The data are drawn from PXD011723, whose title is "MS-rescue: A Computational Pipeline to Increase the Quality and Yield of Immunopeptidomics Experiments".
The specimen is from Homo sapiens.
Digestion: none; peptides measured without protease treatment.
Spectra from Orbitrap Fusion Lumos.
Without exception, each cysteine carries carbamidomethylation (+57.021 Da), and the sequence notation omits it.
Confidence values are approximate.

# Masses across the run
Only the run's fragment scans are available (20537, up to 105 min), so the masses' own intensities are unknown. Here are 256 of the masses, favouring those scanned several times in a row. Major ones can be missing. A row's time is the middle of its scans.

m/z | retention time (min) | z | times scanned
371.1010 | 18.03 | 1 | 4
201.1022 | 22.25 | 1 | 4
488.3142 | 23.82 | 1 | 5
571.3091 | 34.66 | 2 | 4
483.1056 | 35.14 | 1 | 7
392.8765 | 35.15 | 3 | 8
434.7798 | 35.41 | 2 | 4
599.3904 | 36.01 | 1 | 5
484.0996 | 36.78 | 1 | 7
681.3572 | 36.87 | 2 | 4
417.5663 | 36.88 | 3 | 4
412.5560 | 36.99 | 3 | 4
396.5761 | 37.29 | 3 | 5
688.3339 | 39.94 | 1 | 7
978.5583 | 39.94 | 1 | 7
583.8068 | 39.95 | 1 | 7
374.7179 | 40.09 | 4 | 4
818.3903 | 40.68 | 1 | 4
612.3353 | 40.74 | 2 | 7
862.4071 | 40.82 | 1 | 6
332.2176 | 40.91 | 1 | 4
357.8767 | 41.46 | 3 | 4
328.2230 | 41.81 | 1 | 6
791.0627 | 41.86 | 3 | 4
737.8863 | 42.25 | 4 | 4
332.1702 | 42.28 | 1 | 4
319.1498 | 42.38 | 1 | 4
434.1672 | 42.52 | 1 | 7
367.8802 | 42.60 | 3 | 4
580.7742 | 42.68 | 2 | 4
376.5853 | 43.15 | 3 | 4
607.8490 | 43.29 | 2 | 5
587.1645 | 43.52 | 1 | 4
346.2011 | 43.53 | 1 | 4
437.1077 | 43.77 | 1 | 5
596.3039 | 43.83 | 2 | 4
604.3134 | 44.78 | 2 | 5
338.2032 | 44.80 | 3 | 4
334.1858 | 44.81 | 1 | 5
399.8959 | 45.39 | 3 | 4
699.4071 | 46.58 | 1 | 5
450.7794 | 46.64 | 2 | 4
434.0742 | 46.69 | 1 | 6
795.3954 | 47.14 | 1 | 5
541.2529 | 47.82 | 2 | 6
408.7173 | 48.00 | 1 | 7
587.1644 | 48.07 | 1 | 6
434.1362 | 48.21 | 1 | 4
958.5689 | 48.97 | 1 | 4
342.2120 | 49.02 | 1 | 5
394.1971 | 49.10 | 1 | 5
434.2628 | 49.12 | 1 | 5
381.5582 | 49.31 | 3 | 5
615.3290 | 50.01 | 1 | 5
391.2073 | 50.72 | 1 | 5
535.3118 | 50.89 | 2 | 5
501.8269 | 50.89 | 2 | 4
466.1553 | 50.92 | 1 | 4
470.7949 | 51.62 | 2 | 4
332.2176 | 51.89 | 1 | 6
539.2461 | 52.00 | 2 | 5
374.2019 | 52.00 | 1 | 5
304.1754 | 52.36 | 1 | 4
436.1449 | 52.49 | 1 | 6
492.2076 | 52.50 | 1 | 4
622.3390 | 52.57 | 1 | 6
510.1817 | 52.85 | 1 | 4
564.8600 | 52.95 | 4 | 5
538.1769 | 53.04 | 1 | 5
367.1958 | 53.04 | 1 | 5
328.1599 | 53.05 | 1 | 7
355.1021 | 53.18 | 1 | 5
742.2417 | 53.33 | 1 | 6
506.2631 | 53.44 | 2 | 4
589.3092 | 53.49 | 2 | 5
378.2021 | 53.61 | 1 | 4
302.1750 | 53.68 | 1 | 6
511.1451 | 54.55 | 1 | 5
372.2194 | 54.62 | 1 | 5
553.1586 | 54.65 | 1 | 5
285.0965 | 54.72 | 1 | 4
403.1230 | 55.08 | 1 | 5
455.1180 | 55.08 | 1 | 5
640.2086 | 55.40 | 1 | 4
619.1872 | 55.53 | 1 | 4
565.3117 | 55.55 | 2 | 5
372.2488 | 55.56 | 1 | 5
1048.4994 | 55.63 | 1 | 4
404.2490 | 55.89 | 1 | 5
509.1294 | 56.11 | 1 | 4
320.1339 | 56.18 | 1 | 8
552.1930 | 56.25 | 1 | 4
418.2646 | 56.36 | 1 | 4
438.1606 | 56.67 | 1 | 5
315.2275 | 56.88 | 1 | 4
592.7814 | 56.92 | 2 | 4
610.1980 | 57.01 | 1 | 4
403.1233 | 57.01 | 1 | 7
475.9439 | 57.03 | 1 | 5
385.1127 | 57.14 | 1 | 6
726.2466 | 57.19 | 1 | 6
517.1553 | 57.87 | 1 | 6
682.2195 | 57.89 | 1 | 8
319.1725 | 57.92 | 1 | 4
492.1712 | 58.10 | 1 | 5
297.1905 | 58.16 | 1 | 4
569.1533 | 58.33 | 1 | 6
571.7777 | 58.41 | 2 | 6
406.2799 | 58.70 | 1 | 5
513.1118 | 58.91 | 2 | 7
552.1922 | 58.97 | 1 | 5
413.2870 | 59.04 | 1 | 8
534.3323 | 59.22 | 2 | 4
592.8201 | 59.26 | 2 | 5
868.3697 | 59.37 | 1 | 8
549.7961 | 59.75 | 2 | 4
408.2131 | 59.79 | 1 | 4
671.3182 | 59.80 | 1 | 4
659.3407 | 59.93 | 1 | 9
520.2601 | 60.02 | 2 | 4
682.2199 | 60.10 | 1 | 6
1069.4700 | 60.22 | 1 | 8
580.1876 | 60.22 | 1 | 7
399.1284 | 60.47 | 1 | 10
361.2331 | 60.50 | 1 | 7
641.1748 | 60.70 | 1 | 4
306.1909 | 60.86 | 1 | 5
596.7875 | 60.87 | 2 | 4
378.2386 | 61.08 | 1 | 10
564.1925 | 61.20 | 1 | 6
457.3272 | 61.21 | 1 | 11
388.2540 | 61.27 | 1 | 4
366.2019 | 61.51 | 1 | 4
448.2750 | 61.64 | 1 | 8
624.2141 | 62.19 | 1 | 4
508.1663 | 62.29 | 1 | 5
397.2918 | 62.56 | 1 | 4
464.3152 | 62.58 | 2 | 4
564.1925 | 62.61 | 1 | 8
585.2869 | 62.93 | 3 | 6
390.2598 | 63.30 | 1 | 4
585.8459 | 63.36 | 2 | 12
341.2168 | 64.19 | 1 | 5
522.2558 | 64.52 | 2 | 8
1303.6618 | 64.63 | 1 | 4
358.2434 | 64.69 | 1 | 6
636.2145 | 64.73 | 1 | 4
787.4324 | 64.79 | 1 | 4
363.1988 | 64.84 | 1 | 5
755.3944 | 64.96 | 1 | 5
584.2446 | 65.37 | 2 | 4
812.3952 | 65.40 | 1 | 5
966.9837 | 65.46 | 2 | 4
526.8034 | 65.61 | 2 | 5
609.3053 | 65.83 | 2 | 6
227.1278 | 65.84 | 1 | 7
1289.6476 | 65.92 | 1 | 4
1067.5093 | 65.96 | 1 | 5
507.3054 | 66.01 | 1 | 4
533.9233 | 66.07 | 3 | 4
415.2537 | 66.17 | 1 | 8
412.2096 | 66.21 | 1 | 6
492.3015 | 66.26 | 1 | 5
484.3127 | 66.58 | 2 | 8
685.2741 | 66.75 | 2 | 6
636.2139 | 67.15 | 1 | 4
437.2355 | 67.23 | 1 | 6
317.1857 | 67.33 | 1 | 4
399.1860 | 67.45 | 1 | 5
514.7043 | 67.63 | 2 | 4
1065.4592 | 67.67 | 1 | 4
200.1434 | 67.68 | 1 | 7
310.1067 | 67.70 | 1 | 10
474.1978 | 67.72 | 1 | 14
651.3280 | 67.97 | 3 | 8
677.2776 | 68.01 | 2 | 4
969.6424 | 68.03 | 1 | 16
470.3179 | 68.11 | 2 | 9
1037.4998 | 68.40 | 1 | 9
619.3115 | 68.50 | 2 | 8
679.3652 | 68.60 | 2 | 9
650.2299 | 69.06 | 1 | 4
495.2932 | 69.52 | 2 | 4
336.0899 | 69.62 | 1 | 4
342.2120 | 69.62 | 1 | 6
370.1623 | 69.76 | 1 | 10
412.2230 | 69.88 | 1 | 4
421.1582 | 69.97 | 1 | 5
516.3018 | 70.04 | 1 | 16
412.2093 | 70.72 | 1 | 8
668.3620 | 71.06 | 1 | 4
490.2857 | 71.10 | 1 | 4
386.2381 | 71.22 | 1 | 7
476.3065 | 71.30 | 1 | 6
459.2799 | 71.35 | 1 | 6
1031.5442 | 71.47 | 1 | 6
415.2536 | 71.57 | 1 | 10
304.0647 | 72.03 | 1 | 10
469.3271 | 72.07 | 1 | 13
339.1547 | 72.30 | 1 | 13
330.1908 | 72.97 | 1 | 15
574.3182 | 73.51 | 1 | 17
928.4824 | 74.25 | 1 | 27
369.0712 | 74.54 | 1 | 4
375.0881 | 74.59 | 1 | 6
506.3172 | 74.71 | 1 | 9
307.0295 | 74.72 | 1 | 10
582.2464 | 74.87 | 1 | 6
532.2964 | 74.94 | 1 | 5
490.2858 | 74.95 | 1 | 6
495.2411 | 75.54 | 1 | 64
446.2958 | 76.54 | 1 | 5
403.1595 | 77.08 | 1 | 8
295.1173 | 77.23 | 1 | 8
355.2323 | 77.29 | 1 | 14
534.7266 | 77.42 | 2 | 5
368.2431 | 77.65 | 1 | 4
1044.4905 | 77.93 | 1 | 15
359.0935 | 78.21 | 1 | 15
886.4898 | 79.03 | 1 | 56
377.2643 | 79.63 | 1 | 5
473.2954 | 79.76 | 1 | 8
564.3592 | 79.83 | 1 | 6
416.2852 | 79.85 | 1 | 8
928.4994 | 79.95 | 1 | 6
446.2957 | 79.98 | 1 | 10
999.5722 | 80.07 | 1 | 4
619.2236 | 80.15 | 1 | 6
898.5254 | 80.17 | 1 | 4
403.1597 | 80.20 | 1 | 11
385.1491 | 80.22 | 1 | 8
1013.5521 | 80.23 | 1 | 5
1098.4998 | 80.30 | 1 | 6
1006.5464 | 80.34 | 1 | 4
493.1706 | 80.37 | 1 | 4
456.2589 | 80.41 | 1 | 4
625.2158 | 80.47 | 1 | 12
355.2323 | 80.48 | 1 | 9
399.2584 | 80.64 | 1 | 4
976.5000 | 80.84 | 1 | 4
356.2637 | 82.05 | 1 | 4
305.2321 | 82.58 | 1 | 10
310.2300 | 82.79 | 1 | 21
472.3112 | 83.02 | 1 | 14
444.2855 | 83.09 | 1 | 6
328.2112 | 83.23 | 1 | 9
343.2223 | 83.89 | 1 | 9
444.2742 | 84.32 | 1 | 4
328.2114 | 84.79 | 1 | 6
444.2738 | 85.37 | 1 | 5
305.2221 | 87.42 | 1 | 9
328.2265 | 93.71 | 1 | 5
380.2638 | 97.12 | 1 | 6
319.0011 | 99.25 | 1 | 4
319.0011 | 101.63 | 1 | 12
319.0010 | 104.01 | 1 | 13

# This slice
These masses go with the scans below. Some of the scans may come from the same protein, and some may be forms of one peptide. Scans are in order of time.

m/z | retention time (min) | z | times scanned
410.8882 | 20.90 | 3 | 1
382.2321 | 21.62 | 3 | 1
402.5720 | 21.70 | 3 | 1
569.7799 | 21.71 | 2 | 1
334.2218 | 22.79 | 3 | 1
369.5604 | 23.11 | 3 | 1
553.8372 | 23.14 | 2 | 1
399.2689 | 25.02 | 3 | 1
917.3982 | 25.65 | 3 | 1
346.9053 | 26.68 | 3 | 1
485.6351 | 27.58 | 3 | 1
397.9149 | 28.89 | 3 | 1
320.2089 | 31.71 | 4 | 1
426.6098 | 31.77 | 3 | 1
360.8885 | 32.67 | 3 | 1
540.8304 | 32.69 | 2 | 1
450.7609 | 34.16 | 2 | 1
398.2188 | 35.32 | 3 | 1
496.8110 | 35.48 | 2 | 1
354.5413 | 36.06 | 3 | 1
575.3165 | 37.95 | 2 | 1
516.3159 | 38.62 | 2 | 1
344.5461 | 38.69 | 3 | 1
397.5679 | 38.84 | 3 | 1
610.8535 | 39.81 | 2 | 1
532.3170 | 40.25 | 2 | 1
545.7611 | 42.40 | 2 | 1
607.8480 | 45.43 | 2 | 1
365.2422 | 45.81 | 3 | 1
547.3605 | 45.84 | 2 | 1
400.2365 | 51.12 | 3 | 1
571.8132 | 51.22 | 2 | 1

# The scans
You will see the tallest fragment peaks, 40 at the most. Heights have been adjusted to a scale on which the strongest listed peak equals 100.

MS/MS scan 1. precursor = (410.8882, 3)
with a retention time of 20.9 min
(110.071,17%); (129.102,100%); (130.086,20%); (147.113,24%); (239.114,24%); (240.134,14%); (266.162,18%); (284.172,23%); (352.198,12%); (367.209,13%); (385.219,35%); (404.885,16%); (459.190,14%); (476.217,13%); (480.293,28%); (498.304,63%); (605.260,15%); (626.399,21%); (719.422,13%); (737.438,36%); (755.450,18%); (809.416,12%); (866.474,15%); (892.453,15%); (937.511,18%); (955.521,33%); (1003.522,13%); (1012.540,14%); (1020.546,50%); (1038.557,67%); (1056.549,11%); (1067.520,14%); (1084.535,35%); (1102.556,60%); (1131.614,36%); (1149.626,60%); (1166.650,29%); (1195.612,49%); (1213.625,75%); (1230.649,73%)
Peptide candidates:
  KM[+15.9949]AEEKLTHK: 0.99
Source protein: Stathmin (STMN1, P16949)
Annotated peaks: y1 147.113 | y2 284.172 | y3 385.219 | y4 498.304 | y5 626.399 | y8 955.521 | y9 1102.556 | b4 476.217 | b5 605.260 | y1-H2O 129.102 | y1-NH3 130.086 | y2-H2O 266.162 | y3-H2O 367.209 | y4-H2O 480.293 | y6-H2O 737.438 | y7-H2O 866.474 | y8-H2O 937.511 | y9-CH4SO 1038.557 | b4-NH3 459.190 | b9-CH4SO 1020.546 | b9-NH3 1067.520 | p-H2O+++ 404.885 | p 1230.649 | TH internal 239.114 | LTH internal 352.198 | immonium H 110.071

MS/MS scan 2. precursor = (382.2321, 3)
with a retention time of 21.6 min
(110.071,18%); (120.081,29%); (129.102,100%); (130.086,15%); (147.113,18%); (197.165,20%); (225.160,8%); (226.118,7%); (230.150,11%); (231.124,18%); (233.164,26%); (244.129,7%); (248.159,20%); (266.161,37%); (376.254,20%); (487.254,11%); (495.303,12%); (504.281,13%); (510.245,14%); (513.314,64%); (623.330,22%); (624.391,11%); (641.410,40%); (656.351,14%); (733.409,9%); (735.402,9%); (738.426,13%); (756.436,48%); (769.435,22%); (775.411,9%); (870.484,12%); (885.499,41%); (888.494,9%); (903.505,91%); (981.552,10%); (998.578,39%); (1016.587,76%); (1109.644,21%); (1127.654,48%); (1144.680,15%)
Peptide candidates:
  KLFDKHKTK: 0.99
Source protein: Diacylglycerol O-acyltransferase 2 (DGAT2, Q96PD7)
Annotated peaks: y1 147.113 | y2 248.159 | y3 376.254 | y4 513.314 | y5 641.410 | y6 756.436 | y7 903.505 | y8 1016.587 | b4 504.281 | b6 769.435 | b8 998.578 | y1-H2O 129.102 | y1-NH3 130.086 | y2-H2O 230.150 | y4-H2O 495.303 | y6-H2O 738.426 | y7-H2O 885.499 | b2-NH3 225.160 | b4-NH3 487.254 | b4-NH3++ 244.129 | b8-NH3 981.552 | p 1144.680 | KH internal 266.161 | immonium H 110.071 | immonium F 120.081

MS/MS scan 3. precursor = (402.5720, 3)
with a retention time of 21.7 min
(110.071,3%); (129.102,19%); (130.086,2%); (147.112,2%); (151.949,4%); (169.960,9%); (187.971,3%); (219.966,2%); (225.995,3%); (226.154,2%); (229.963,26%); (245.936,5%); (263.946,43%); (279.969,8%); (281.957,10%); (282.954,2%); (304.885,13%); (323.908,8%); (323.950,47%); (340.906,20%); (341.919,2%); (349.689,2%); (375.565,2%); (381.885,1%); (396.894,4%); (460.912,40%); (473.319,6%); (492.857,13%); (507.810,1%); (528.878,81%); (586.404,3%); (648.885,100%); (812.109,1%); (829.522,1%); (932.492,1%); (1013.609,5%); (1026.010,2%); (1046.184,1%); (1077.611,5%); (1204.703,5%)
Peptide candidates:
  KTM[+15.9949]DKIIRGK: 0.90
Source protein: Ribosomal protein S6 kinase beta-2 (RPS6KB2, Q9UBS0)
Annotated peaks: y1 147.112 | y4 473.319 | y5 586.404 | y7 829.522 | y9 1077.611 | y1-H2O 129.102 | y1-NH3 130.086 | y9-CH4SO 1013.609 | p-NH3+++ 396.894

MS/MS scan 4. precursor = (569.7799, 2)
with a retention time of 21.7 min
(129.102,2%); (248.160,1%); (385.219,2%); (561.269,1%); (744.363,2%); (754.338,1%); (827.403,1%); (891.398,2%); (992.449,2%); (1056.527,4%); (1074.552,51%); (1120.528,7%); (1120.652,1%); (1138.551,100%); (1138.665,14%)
Peptide candidates:
  RLDTGNSM[+15.9949]TK: 0.90
Source protein: Centrosomal protein of 41 kDa (CEP41, Q9BYV8)
Annotated peaks: y2 248.160 | y7 754.338 | b3 385.219 | b7 744.363 | b8 891.398 | b9 992.449 | y1-H2O 129.102 | b8-CH4SO 827.403 | p-NH3++ 561.269 | p 1138.551

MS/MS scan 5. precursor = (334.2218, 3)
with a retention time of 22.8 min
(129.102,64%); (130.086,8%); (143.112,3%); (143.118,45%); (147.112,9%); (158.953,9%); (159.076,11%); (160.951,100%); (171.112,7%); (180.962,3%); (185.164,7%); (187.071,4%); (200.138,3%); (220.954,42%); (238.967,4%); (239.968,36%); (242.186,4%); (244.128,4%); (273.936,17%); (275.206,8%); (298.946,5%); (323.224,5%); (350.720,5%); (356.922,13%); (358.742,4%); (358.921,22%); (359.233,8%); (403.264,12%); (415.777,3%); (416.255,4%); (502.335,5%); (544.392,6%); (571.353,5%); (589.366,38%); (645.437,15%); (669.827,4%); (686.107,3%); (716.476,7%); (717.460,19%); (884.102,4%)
Peptide candidates:
  VAIKSINKK: 0.99
Source protein: Serine/threonine-protein kinase ULK2 (ULK2, Q8IYT8)
Annotated peaks: y1 147.112 | y2 275.206 | y4 502.335 | y5 589.366 | y6 717.460 | y6++ 359.233 | y7++ 415.777 | b2 171.112 | y1-H2O 129.102 | y1-NH3 130.086 | y5-H2O 571.353 | y6-NH3++ 350.720 | a2 143.118

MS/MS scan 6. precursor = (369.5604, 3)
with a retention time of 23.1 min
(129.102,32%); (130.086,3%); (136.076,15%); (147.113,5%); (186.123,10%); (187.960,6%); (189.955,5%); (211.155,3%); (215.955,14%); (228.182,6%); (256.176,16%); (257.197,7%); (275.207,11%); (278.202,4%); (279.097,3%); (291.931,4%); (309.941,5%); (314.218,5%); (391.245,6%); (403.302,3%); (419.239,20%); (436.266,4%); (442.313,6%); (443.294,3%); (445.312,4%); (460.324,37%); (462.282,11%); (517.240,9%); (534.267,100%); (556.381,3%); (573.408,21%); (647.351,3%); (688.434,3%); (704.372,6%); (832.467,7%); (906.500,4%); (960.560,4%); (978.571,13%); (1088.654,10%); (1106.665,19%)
Peptide candidates:
  RVYDLGKKK: 0.99
Source protein: Splicing factor 3B subunit 3 (SF3B3, Q15393)
Annotated peaks: y1 147.113 | y2 275.207 | y3 403.302 | y4 460.324 | y5 573.408 | y6 688.434 | b2 256.176 | b3 419.239 | b4 534.267 | b5 647.351 | b6 704.372 | b7 832.467 | b8 960.560 | y1-H2O 129.102 | y1-NH3 130.086 | y2-H2O 257.197 | y4-H2O 442.313 | y4-NH3 443.294 | y5-NH3 556.381 | b4-NH3 517.240 | a2 228.182 | a3 391.245 | p 1106.665 | GK internal 186.123 | YD internal 279.097 | GKK internal 314.218 | immonium Y 136.076

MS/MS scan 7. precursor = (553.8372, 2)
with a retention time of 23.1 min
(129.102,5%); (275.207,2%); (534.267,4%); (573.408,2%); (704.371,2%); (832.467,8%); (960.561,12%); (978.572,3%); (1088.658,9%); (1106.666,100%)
Same neutral mass as scan 6, in a different charge state and at about the same time. The peaks in common include scan 6's b4, b6, b7, b8, y2 and y5.
Peptide candidates:
  RVYDLGKKK: 0.99
Source protein: Splicing factor 3B subunit 3 (SF3B3, Q15393)
Annotated peaks: y2 275.207 | y5 573.408 | b4 534.267 | b6 704.371 | b7 832.467 | b8 960.561 | y1-H2O 129.102 | p 1106.666

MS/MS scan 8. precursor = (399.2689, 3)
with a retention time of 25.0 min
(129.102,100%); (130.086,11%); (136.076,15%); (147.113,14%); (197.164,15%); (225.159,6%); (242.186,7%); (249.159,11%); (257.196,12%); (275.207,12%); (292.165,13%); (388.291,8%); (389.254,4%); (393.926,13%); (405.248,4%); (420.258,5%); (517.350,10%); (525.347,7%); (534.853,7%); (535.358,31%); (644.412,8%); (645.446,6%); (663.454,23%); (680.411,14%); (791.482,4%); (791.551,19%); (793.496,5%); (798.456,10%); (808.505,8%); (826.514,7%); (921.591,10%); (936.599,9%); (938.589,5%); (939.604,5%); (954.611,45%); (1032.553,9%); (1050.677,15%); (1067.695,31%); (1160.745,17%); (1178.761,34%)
Peptide candidates:
  KIYKKFLKK: 0.99
Source protein: Nesprin-2 (SYNE2, Q8WXH0)
Annotated peaks: y1 147.113 | y2 275.207 | y3 388.291 | y4 535.358 | y5 663.454 | y6 791.551 | y7 954.611 | y8 1067.695 | b2 242.186 | b3 405.248 | b6 808.505 | b7 921.591 | b8++ 525.347 | y1-H2O 129.102 | y1-NH3 130.086 | y2-H2O 257.196 | y4-H2O 517.350 | y8-NH3 1050.677 | b2-NH3 225.159 | b5-NH3 644.412 | b6-NH3 791.482 | YK internal 292.165 | KFL internal 389.254 | YKK internal 420.258 | immonium Y 136.076

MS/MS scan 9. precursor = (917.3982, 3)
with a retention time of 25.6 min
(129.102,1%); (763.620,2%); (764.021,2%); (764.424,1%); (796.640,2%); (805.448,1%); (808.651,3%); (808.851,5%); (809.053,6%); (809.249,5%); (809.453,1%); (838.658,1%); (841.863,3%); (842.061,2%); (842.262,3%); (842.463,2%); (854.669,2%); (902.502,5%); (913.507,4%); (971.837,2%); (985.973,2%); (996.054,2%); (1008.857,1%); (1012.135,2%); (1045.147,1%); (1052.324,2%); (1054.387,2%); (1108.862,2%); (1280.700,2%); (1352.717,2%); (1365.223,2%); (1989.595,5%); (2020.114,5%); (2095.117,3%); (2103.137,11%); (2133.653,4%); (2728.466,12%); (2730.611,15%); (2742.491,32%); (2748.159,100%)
Peptide candidates: no peptide assigned

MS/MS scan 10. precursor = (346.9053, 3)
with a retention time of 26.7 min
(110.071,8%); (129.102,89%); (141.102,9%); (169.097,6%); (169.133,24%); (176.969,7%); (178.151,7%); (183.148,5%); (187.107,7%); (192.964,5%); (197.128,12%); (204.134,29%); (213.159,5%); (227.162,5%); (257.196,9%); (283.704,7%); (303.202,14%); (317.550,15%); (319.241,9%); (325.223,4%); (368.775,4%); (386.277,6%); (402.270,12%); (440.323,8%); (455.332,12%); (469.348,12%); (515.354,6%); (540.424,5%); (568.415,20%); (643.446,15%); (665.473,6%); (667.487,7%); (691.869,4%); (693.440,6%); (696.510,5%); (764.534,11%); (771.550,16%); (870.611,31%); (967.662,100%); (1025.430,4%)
Peptide candidates:
  APVKKLVVKG: 0.99
Source protein: Large ribosomal subunit protein eL22 (RPL22, P35268)
Annotated peaks: y2 204.134 | y3 303.202 | y4 402.270 | y5 515.354 | y6 643.446 | y7 771.550 | y7++ 386.277 | y8 870.611 | y9 967.662 | b2 169.097 | y2-NH3 187.107 | a2 141.102 | PV-CO internal 169.133 | PV internal 197.128 | LV internal 213.159 | KK internal 257.196 | PVK internal 325.223 | KLVV internal 440.323 | VKKL internal 469.348 | PVKKLV internal 665.473

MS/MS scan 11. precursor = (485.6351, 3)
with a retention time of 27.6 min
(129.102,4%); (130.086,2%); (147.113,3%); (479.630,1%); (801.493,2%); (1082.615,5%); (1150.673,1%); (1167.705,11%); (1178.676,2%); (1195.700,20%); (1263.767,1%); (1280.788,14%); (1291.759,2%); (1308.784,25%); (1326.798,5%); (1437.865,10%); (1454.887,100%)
Peptide candidates:
  RLKGAQTGRNLLK: 0.90
Source protein: V-type proton ATPase subunit D (ATP6V1D, Q9Y5K8)
Annotated peaks: y1 147.113 | y7 801.493 | b10 1082.615 | b11 1195.700 | b12 1308.784 | y1-H2O 129.102 | y1-NH3 130.086 | y12-H2O 1280.788 | b11-NH3 1178.676 | b12-NH3 1291.759 | a11 1167.705 | p-H2O+++ 479.630 | p 1454.887

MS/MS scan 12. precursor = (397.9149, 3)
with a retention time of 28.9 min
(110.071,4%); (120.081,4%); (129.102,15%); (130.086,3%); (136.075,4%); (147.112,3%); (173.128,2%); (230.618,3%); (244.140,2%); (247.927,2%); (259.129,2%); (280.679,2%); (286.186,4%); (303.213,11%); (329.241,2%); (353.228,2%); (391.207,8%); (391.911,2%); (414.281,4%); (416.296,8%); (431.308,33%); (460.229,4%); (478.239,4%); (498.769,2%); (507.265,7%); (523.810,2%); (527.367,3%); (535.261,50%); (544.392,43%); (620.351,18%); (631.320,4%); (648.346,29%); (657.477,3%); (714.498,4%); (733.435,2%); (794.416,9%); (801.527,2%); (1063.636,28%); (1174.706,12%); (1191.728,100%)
Peptide candidates:
  RSFSGLIKRK: 0.99
Source protein: Rho GTPase-activating protein 19 (ARHGAP19, Q14CB8)
Annotated peaks: y1 147.112 | y2 303.213 | y3 431.308 | y4 544.392 | y5 657.477 | y5++ 329.241 | y6 714.498 | y7 801.527 | b2 244.140 | b3 391.207 | b4 478.239 | b5 535.261 | b6 648.346 | y1-H2O 129.102 | y1-NH3 130.086 | y2-NH3 286.186 | y3-NH3 414.281 | y4-NH3 527.367 | b4-H2O 460.229 | b4-H2O++ 230.618 | b5-H2O++ 259.129 | b6-NH3 631.320 | a5 507.265 | a6 620.351 | p-H2O+++ 391.911 | p 1191.728 | immonium F 120.081

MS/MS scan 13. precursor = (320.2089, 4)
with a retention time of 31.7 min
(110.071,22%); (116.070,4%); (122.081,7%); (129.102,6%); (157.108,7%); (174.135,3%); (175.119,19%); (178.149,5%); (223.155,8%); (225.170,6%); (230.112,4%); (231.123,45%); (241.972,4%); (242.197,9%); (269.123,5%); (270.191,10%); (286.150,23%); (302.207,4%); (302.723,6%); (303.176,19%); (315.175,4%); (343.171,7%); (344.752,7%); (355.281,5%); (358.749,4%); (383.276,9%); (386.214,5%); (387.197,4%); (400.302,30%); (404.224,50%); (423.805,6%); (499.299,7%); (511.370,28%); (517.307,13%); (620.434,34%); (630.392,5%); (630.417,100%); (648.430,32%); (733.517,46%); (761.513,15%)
Peptide candidates:
  RILKHILTQR: 0.99
Source protein: DNA polymerase alpha subunit B (POLA2, Q14181)
Annotated peaks: y1 175.119 | y2 303.176 | y3 404.224 | y4 517.307 | y5 630.392 | b2 270.191 | b3 383.276 | b4 511.370 | b5 648.430 | b6 761.513 | y1-H2O 157.108 | y2-NH3 286.150 | y3-H2O 386.214 | y3-NH3 387.197 | y4-H2O 499.299 | b5-H2O 630.417 | a2 242.197 | a3 355.281 | a5 620.434 | a6 733.517 | TQ internal 230.112 | immonium H 110.071

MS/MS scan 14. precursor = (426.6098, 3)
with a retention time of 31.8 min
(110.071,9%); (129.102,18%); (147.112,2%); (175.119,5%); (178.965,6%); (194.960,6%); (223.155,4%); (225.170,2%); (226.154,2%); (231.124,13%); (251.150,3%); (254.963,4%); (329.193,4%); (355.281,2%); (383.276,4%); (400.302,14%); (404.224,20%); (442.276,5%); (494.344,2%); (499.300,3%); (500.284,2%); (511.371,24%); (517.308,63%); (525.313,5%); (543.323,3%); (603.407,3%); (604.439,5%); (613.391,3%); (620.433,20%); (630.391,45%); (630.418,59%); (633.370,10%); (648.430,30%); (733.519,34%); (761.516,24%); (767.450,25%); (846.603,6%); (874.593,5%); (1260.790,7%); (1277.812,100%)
Same neutral mass as scan 13, in a different charge state and at about the same time. Recurring here: that scan's b3, b4, b5, b6, y1, y3, y4 and y5.
Peptide candidates:
  RILKHILTQR: 0.99
Source protein: DNA polymerase alpha subunit B (POLA2, Q14181)
Annotated peaks: y1 175.119 | y3 404.224 | y4 517.308 | y5 630.391 | y6 767.450 | b3 383.276 | b4 511.371 | b5 648.430 | b6 761.516 | b7 874.593 | y4-H2O 499.300 | y4-NH3 500.284 | b4-NH3 494.344 | b5-H2O 630.418 | a3 355.281 | a5 620.433 | a6 733.519 | a7 846.603 | p 1277.812 | HI-CO internal 223.155 | HI internal 251.150 | immonium H 110.071

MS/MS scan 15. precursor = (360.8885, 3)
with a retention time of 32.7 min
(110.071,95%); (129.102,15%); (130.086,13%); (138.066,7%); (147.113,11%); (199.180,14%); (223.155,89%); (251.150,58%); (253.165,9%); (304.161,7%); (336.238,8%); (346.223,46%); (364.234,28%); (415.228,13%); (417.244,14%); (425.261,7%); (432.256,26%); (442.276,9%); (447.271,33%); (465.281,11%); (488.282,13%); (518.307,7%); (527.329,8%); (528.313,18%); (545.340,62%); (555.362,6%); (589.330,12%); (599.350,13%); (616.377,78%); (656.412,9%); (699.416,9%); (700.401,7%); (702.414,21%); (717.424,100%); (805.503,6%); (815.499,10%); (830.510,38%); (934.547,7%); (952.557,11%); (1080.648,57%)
Peptide candidates:
  HILTALREK: 0.99
Source protein: DNA fragmentation factor subunit alpha (DFFA, O00273)
Annotated peaks: y1 147.113 | y3 432.256 | y4 545.340 | y5 616.377 | y6 717.424 | y7 830.510 | b2 251.150 | b3 364.234 | b4 465.281 | b7 805.503 | b8 934.547 | y1-H2O 129.102 | y1-NH3 130.086 | y3-NH3 415.228 | y4-H2O 527.329 | y4-NH3 528.313 | y5-NH3 599.350 | y6-H2O 699.416 | y6-NH3 700.401 | b3-H2O 346.223 | b4-H2O 447.271 | b5-H2O 518.307 | a2 223.155 | a3 336.238 | p 1080.648 | TALR internal 442.276 | immonium H 110.071

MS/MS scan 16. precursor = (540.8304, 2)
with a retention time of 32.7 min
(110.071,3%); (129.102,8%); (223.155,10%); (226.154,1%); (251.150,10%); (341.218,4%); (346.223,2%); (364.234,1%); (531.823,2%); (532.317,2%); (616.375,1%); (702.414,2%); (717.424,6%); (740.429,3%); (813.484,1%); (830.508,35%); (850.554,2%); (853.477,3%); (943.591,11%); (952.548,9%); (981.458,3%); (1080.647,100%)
The same neutral mass as scan 15, in a different charge state and at about the same time. Shared peaks include that scan's b2, b3, y5, y6 and y7.
Peptide candidates:
  HILTALREK: 0.99
Source protein: DNA fragmentation factor subunit alpha (DFFA, O00273)
Annotated peaks: y5 616.375 | y6 717.424 | y7 830.508 | y8 943.591 | b2 251.150 | b3 364.234 | y1-H2O 129.102 | y7-NH3 813.484 | b3-H2O 346.223 | a2 223.155 | p-H2O++ 531.823 | p-NH3++ 532.317 | p 1080.647 | immonium H 110.071
Probably mixed in: KVGENVLPPK (2+, m/z 540.82): y3 341.218 | b7 740.429 | y8 853.477 | y9 952.548

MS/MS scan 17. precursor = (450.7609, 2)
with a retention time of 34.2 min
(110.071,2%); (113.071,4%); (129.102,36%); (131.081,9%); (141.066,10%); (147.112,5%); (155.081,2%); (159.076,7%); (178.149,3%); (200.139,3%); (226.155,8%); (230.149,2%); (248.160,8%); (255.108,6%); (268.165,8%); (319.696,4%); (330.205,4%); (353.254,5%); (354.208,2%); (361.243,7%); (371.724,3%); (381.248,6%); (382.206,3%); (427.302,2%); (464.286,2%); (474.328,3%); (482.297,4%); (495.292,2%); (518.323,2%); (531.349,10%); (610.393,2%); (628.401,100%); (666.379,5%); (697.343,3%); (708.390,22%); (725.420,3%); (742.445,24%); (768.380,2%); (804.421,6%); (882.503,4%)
Peptide candidates:
  GTNPGIITK: 0.99
Source protein: Palmitoyltransferase ZDHHC4 (ZDHHC4, Q9NPG8)
Annotated peaks: y1 147.112 | y2 248.160 | y3 361.243 | y4 474.328 | y5 531.349 | y6 628.401 | y7 742.445 | y7++ 371.724 | b2 159.076 | y1-H2O 129.102 | y2-H2O 230.149 | y6-H2O 610.393 | y7-NH3 725.420 | b2-H2O 141.066 | b3-H2O 255.108 | a2 131.081 | PG internal 155.081 | PGI internal 268.165 | PGII internal 381.248 | NPGI internal 382.206 | PGIIT internal 482.297

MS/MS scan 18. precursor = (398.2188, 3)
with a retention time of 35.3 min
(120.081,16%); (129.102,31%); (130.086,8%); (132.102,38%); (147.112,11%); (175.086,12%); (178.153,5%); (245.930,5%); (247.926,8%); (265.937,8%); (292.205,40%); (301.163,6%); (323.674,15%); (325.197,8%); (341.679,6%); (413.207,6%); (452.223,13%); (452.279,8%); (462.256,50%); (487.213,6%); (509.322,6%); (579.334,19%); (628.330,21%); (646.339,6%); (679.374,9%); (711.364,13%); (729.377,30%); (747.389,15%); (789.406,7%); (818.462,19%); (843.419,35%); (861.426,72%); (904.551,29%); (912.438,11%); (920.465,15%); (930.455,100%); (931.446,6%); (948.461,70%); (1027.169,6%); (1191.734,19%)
Peptide candidates:
  APRHPSTNSLL: 0.99
Source protein: NADH dehydrogenase [ubiquinone] 1 alpha subcomplex assembly factor 4 (NDUFAF4, Q9P032)
Annotated peaks: y1 132.102 | b3 325.197 | b4 462.256 | b6 646.339 | b6++ 323.674 | b7 747.389 | b8 861.426 | b9 948.461 | b6-H2O 628.330 | b7-H2O 729.377 | b8-H2O 843.419 | b9-H2O 930.455 | a9 920.465 | PSTNS internal 487.213

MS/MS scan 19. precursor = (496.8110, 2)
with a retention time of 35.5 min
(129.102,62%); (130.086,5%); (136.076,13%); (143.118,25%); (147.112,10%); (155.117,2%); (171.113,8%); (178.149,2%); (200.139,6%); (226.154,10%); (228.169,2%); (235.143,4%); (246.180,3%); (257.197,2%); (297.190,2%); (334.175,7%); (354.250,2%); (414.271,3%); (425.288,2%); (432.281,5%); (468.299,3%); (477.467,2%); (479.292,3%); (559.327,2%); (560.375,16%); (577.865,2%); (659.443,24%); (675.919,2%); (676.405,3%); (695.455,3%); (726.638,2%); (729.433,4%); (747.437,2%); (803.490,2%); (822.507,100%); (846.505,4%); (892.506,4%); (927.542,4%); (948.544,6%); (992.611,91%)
Peptide candidates:
  GIYVKSVVK: 0.99
Source protein: Afadin (AFDN, P55196)
Annotated peaks: y1 147.112 | y2 246.180 | y4 432.281 | y5 560.375 | y6 659.443 | y7 822.507 | y8++ 468.299 | b2 171.113 | b3 334.175 | b7 747.437 | b8 846.505 | y1-H2O 129.102 | y1-NH3 130.086 | y2-H2O 228.169 | y4-H2O 414.271 | b7-H2O 729.433 | a2 143.118 | p 992.611 | immonium Y 136.076

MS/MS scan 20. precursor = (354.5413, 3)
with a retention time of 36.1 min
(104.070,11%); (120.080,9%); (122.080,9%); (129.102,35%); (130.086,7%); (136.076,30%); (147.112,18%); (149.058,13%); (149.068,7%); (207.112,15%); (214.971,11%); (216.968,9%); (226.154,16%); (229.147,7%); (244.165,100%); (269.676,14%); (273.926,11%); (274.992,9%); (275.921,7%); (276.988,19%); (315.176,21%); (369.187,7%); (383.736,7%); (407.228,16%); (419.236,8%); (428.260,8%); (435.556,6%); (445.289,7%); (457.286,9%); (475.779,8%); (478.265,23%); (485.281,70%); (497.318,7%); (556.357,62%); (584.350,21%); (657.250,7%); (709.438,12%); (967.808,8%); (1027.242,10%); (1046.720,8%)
Peptide candidates:
  GTRLGVAYPK: 0.99
Source protein: UDP-N-acetylhexosamine pyrophosphorylase (UAP1, Q16222)
Annotated peaks: y1 147.112 | y2 244.165 | y3 407.228 | y4 478.265 | b3 315.176 | b4 428.260 | b5 485.281 | b6 584.350 | y1-H2O 129.102 | y1-NH3 130.086 | y2-H2O 226.154 | a5 457.286 | a6 556.357 | immonium Y 136.076

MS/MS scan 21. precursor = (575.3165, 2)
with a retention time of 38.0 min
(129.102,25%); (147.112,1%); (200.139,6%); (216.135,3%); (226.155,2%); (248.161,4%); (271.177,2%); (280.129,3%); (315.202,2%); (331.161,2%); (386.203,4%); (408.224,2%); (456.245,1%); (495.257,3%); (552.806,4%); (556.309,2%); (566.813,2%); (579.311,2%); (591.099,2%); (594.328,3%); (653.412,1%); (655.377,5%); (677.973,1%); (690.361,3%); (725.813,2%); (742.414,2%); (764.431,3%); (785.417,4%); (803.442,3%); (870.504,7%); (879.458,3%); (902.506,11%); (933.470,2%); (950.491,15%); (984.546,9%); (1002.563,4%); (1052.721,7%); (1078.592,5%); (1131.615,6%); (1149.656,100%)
Peptide candidates:
  AKADGIVSKNF: 0.99
Source protein: Small ribosomal subunit protein eS21 (RPS21, P63220)
Annotated peaks: y2 280.129 | y3 408.224 | y4 495.257 | y5 594.328 | y7 764.431 | y8 879.458 | y9 950.491 | y10 1078.592 | b2 200.139 | b3 271.177 | b4 386.203 | b6 556.309 | b7 655.377 | b8 742.414 | b9 870.504 | b10 984.546 | y9-NH3 933.470 | VSK internal 315.202

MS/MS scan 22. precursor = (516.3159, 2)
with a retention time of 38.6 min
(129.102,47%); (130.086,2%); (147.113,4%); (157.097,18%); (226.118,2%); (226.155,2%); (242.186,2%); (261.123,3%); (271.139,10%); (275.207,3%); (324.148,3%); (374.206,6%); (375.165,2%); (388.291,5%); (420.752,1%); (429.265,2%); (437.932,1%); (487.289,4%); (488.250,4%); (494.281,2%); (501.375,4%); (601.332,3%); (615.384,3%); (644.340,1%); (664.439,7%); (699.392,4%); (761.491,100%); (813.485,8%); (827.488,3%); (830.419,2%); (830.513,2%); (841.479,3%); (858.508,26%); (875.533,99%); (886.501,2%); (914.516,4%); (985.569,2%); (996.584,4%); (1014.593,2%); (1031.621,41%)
Peptide candidates:
  GVNPYILKK: 0.99
Source protein: Ubiquinol-cytochrome c reductase complex assembly factor 1 (UQCC1, Q9NVA1)
Annotated peaks: y1 147.113 | y2 275.207 | y3 388.291 | y4 501.375 | y5 664.439 | y6 761.491 | y7 875.533 | b2 157.097 | b3 271.139 | b6 644.340 | y1-NH3 130.086 | y7-NH3 858.508 | a2 129.102 | p 1031.621 | LK internal 242.186 | PY internal 261.123 | PYI internal 374.206 | NPY internal 375.165 | PYIL internal 487.289 | NPYI internal 488.250 | PYILK internal 615.384

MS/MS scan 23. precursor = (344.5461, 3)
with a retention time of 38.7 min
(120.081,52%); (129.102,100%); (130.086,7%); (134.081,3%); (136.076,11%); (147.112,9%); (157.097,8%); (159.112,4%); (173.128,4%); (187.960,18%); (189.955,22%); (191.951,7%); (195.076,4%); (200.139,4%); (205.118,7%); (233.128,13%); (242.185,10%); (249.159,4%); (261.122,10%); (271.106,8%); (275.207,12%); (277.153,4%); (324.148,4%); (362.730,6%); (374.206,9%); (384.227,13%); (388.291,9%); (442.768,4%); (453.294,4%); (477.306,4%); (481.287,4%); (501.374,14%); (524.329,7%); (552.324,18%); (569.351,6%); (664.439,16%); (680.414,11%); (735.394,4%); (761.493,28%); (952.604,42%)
The same neutral mass as scan 22, in a different charge state and at about the same time. Recurring here: that scan's b2, y1, y2, y3, y4, y5 and y6.
Peptide candidates:
  GVNPYILKK: 0.99
Source protein: Ubiquinol-cytochrome c reductase complex assembly factor 1 (UQCC1, Q9NVA1)
Annotated peaks: y1 147.112 | y2 275.207 | y3 388.291 | y4 501.374 | y5 664.439 | y6 761.493 | b2 157.097 | y1-NH3 130.086 | a2 129.102 | PY-CO internal 233.128 | LK internal 242.185 | YI-CO internal 249.159 | PY internal 261.122 | YI internal 277.153 | PYI internal 374.206 | immonium Y 136.076

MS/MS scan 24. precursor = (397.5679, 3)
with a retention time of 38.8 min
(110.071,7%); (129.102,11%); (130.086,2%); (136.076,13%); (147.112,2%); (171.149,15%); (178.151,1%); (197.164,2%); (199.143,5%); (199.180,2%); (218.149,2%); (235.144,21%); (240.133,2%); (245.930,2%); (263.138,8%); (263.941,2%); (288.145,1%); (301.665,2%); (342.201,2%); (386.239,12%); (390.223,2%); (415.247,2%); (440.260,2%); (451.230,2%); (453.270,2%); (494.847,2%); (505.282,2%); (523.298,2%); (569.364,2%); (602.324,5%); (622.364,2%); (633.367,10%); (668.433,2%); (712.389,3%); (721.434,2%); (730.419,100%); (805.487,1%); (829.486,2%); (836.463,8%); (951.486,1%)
Peptide candidates:
  VVYVPSVRGSK: 0.99
Source protein: GPI inositol-deacylase (PGAP1, Q75T13)
Annotated peaks: y1 147.112 | y6 633.367 | y7 730.419 | y8 829.486 | y8++ 415.247 | b2 199.143 | y1-H2O 129.102 | y1-NH3 130.086 | a2 171.149 | VY-CO internal 235.144 | VY internal 263.138 | PSVR internal 440.260 | immonium Y 136.076
Probably mixed in: KLLDVVHPAAK (3+, m/z 397.58): y2 218.149 | y4 386.239 | y5 523.298 | b5 569.364 | y6 622.364 | b6 668.433 | y7 721.434 | b7 805.487 | y8 836.463

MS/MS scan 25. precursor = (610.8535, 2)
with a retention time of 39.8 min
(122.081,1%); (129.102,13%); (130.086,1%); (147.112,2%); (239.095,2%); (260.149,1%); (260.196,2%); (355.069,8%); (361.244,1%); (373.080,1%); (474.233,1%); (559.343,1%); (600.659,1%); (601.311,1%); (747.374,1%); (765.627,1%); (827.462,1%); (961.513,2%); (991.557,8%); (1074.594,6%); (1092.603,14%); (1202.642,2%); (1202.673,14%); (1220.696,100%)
Peptide candidates:
  KTFNQQLTLK: 0.99
Source protein: Zinc finger protein 761 (ZNF761, Q86XN6)
Annotated peaks: y1 147.112 | y2 260.196 | y3 361.244 | y8 991.557 | y9 1092.603 | b6 747.374 | b8 961.513 | b9 1074.594 | y1-H2O 129.102 | y1-NH3 130.086 | y7-NH3 827.462 | b4-NH3 474.233 | b5-H2O 601.311 | p 1220.696

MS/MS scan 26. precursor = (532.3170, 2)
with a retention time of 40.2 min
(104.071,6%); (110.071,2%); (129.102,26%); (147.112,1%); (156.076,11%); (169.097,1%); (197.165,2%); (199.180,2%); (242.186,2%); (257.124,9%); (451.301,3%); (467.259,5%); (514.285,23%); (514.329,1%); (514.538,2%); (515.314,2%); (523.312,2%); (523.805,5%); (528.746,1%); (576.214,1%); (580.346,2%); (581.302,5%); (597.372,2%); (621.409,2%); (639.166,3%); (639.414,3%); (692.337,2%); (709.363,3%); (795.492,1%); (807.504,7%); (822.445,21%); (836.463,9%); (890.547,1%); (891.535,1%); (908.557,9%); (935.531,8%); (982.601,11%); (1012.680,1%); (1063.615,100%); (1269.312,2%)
Peptide candidates:
  KILQNPITH: 0.99
Source protein: Centrosome-associated protein ALMS1 (ALMS1, Q8TCU4)
Annotated peaks: y1 156.076 | y2 257.124 | y4 467.259 | y5 581.302 | y6 709.363 | y7 822.445 | y8 935.531 | b2 242.186 | b5 597.372 | b7 807.504 | b8 908.557 | y6-NH3 692.337 | b5-NH3 580.346 | b8-H2O 890.547 | b8-NH3 891.535 | p-H2O++ 523.312 | p-NH3++ 523.805 | immonium H 110.071

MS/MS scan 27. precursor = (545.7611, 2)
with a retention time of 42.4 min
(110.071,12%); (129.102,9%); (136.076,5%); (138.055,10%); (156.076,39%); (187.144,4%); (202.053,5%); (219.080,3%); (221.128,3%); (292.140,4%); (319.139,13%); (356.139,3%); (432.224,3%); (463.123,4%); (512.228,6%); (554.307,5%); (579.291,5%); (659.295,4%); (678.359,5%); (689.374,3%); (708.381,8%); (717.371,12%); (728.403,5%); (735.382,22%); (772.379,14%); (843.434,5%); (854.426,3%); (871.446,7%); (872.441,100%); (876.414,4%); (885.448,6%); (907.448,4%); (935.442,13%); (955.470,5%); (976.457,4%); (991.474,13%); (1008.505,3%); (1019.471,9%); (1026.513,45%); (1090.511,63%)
Peptide candidates:
  AM[+15.9949]HGVFLYH: 0.99
Source protein: Methionine synthase (MTR, Q99707)
Annotated peaks: y1 156.076 | y2 319.139 | y3 432.224 | y4 579.291 | y5 678.359 | y6 735.382 | y7 872.441 | y8 1019.471 | b2 219.080 | b3 356.139 | b5 512.228 | b6 659.295 | b7 772.379 | b8 935.442 | y8-CH4SO 955.470 | b3-CH4SO 292.140 | b7-CH4SO 708.381 | b8-CH4SO 871.446 | a8 907.448 | p 1090.511 | immonium H 110.071 | immonium Y 136.076

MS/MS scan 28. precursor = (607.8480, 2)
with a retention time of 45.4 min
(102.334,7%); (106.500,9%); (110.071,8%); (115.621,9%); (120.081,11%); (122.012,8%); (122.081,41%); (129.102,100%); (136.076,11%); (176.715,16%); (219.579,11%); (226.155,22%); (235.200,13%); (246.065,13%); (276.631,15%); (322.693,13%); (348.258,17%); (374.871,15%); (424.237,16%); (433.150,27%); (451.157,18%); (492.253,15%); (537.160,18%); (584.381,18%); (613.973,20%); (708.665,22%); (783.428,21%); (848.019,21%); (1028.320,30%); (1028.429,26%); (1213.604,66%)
Peptide candidates: not identified

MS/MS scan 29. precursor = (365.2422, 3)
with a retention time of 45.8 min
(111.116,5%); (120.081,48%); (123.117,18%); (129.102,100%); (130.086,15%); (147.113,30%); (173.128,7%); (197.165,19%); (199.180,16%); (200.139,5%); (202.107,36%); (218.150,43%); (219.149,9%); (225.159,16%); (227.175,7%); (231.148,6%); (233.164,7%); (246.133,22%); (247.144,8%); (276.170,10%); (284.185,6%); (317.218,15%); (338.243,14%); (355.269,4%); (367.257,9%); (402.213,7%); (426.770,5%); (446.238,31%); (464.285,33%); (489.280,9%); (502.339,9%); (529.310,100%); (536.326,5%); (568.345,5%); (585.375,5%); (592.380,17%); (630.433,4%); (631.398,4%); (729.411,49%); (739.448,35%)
Peptide candidates:
  KLLFKFVAK: 0.99
Source protein: Trafficking protein particle complex subunit 11 (TRAPPC11, Q7Z392)
Annotated peaks: y1 147.113 | y2 218.150 | y3 317.218 | y4 464.285 | y5 592.380 | y6 739.448 | y7++ 426.770 | b3 355.269 | b4 502.339 | b5 630.433 | y1-H2O 129.102 | y1-NH3 130.086 | y2-H2O 200.139 | b2-NH3 225.159 | b3-NH3 338.243 | LFKF internal 536.326 | immonium F 120.081

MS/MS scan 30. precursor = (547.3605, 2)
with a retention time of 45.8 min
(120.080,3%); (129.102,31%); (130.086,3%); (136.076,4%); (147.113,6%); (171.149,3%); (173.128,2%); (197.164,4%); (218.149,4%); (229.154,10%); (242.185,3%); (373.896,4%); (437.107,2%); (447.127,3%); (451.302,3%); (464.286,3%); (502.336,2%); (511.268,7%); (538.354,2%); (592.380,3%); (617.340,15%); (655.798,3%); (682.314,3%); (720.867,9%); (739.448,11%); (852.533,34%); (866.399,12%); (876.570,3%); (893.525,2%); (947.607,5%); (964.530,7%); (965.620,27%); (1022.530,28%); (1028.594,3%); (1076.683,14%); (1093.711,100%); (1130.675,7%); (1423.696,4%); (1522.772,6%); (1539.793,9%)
Same neutral mass as scan 29, at another charge and at about the same time. Shared peaks include scan 29's b4, y1, y2, y4, y5 and y6.
Peptide candidates:
  KLLFKFVAK: 0.99
Source protein: Trafficking protein particle complex subunit 11 (TRAPPC11, Q7Z392)
Annotated peaks: y1 147.113 | y2 218.149 | y4 464.286 | y5 592.380 | y6 739.448 | y7 852.533 | y8 965.620 | b2 242.185 | b4 502.336 | b7 876.570 | b8 947.607 | y1-H2O 129.102 | y1-NH3 130.086 | p-H2O++ 538.354 | p 1093.711 | immonium F 120.080

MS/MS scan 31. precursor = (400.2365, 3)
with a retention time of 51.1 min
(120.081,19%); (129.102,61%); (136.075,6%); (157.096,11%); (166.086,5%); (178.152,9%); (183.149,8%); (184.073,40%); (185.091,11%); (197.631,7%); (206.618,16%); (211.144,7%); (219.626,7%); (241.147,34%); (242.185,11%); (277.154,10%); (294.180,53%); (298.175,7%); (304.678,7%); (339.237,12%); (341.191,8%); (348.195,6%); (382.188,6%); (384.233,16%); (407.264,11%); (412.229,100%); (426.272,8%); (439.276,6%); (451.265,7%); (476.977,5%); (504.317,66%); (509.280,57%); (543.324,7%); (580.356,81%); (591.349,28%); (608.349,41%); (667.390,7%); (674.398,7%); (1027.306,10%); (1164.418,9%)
Peptide candidates:
  SPRAPVSPLKF: 0.99
Source protein: Ribosomal protein S6 kinase beta-2 (RPS6KB2, Q9UBS0)
Annotated peaks: y1 166.086 | y2 294.180 | y3 407.264 | y4 504.317 | y5 591.349 | b2 185.091 | b3 341.191 | b4 412.229 | b4++ 206.618 | b5 509.280 | b6 608.349 | b6++ 304.678 | b7++ 348.195 | y2-NH3 277.154 | a2 157.096 | a4 384.233 | a6 580.356 | PL-CO internal 183.149 | PL internal 211.144 | LK internal 242.185 | SPL internal 298.175 | PLK internal 339.237 | SPLK internal 426.272 | immonium F 120.081

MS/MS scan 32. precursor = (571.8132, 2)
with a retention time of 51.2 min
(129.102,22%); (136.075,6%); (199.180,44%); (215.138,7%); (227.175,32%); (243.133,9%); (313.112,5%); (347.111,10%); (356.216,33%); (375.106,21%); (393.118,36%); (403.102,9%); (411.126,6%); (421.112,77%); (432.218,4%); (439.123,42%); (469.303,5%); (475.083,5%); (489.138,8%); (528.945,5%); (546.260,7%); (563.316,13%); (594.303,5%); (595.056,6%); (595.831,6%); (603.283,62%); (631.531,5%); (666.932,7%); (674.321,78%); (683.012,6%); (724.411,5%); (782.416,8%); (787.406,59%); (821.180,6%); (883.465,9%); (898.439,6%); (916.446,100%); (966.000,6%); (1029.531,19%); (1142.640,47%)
Peptide candidates:
  ILELAGNAARD: 0.99
Source protein: Histone H2A type 1-B/E (H2AC4, P04908) (or a close relative)
Annotated peaks: y4 432.218 | y5 546.260 | y6 603.283 | y7 674.321 | y8 787.406 | y9 916.446 | y10 1029.531 | b2 227.175 | b3 356.216 | b4 469.303 | y9-H2O 898.439 | a2 199.180 | LE-CO internal 215.138 | LE internal 243.133

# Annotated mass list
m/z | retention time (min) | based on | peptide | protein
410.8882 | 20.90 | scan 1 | KM[+15.9949]AEEKLTHK | STMN1
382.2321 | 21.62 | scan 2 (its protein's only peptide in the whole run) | KLFDKHKTK | DGAT2 (rests on one peptide)
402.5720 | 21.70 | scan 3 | KTM[+15.9949]DKIIRGK | RPS6KB2
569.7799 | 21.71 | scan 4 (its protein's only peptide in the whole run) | RLDTGNSM[+15.9949]TK | CEP41 (rests on one peptide)
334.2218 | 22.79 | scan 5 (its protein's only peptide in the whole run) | VAIKSINKK | ULK2 (rests on one peptide)
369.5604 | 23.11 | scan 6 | RVYDLGKKK | SF3B3
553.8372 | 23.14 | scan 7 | RVYDLGKKK | SF3B3
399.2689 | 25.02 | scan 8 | KIYKKFLKK | SYNE2
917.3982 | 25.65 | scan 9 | unassigned | -
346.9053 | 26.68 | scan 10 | APVKKLVVKG | RPL22
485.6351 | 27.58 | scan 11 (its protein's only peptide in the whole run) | RLKGAQTGRNLLK | ATP6V1D (rests on one peptide)
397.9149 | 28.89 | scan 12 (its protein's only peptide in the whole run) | RSFSGLIKRK | ARHGAP19 (rests on one peptide)
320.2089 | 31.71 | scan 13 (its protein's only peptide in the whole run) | RILKHILTQR | POLA2 (rests on one peptide)
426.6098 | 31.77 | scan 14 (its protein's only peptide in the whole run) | RILKHILTQR | POLA2 (rests on one peptide)
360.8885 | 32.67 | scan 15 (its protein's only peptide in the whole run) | HILTALREK | DFFA (rests on one peptide)
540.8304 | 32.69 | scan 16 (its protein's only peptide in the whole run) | HILTALREK | DFFA (rests on one peptide)
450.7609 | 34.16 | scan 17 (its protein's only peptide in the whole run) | GTNPGIITK | ZDHHC4 (rests on one peptide)
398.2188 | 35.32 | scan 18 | APRHPSTNSLL | NDUFAF4
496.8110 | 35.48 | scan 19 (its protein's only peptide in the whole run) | GIYVKSVVK | AFDN (rests on one peptide)
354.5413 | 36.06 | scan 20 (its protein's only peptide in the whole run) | GTRLGVAYPK | UAP1 (rests on one peptide)
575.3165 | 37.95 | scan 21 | AKADGIVSKNF | RPS21
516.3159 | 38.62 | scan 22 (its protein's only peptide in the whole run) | GVNPYILKK | UQCC1 (rests on one peptide)
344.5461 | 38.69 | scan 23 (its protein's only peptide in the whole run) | GVNPYILKK | UQCC1 (rests on one peptide)
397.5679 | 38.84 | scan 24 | VVYVPSVRGSK | PGAP1
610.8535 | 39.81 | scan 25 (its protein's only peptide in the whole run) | KTFNQQLTLK | ZNF761 (rests on one peptide)
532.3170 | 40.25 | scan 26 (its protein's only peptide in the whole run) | KILQNPITH | ALMS1 (rests on one peptide)
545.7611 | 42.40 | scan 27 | AM[+15.9949]HGVFLYH | MTR
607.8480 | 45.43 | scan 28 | unassigned | -
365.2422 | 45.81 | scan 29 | KLLFKFVAK | TRAPPC11
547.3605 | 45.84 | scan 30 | KLLFKFVAK | TRAPPC11
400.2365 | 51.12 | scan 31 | SPRAPVSPLKF | RPS6KB2
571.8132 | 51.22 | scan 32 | ILELAGNAARD | H2AC4 (or a close relative)

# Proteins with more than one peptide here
- Scans 3 and 31: 2 peptides of Ribosomal protein S6 kinase beta-2 (RPS6KB2, Q9UBS0). These scans cover residues 276-285 and 417-427 of its 482 residues.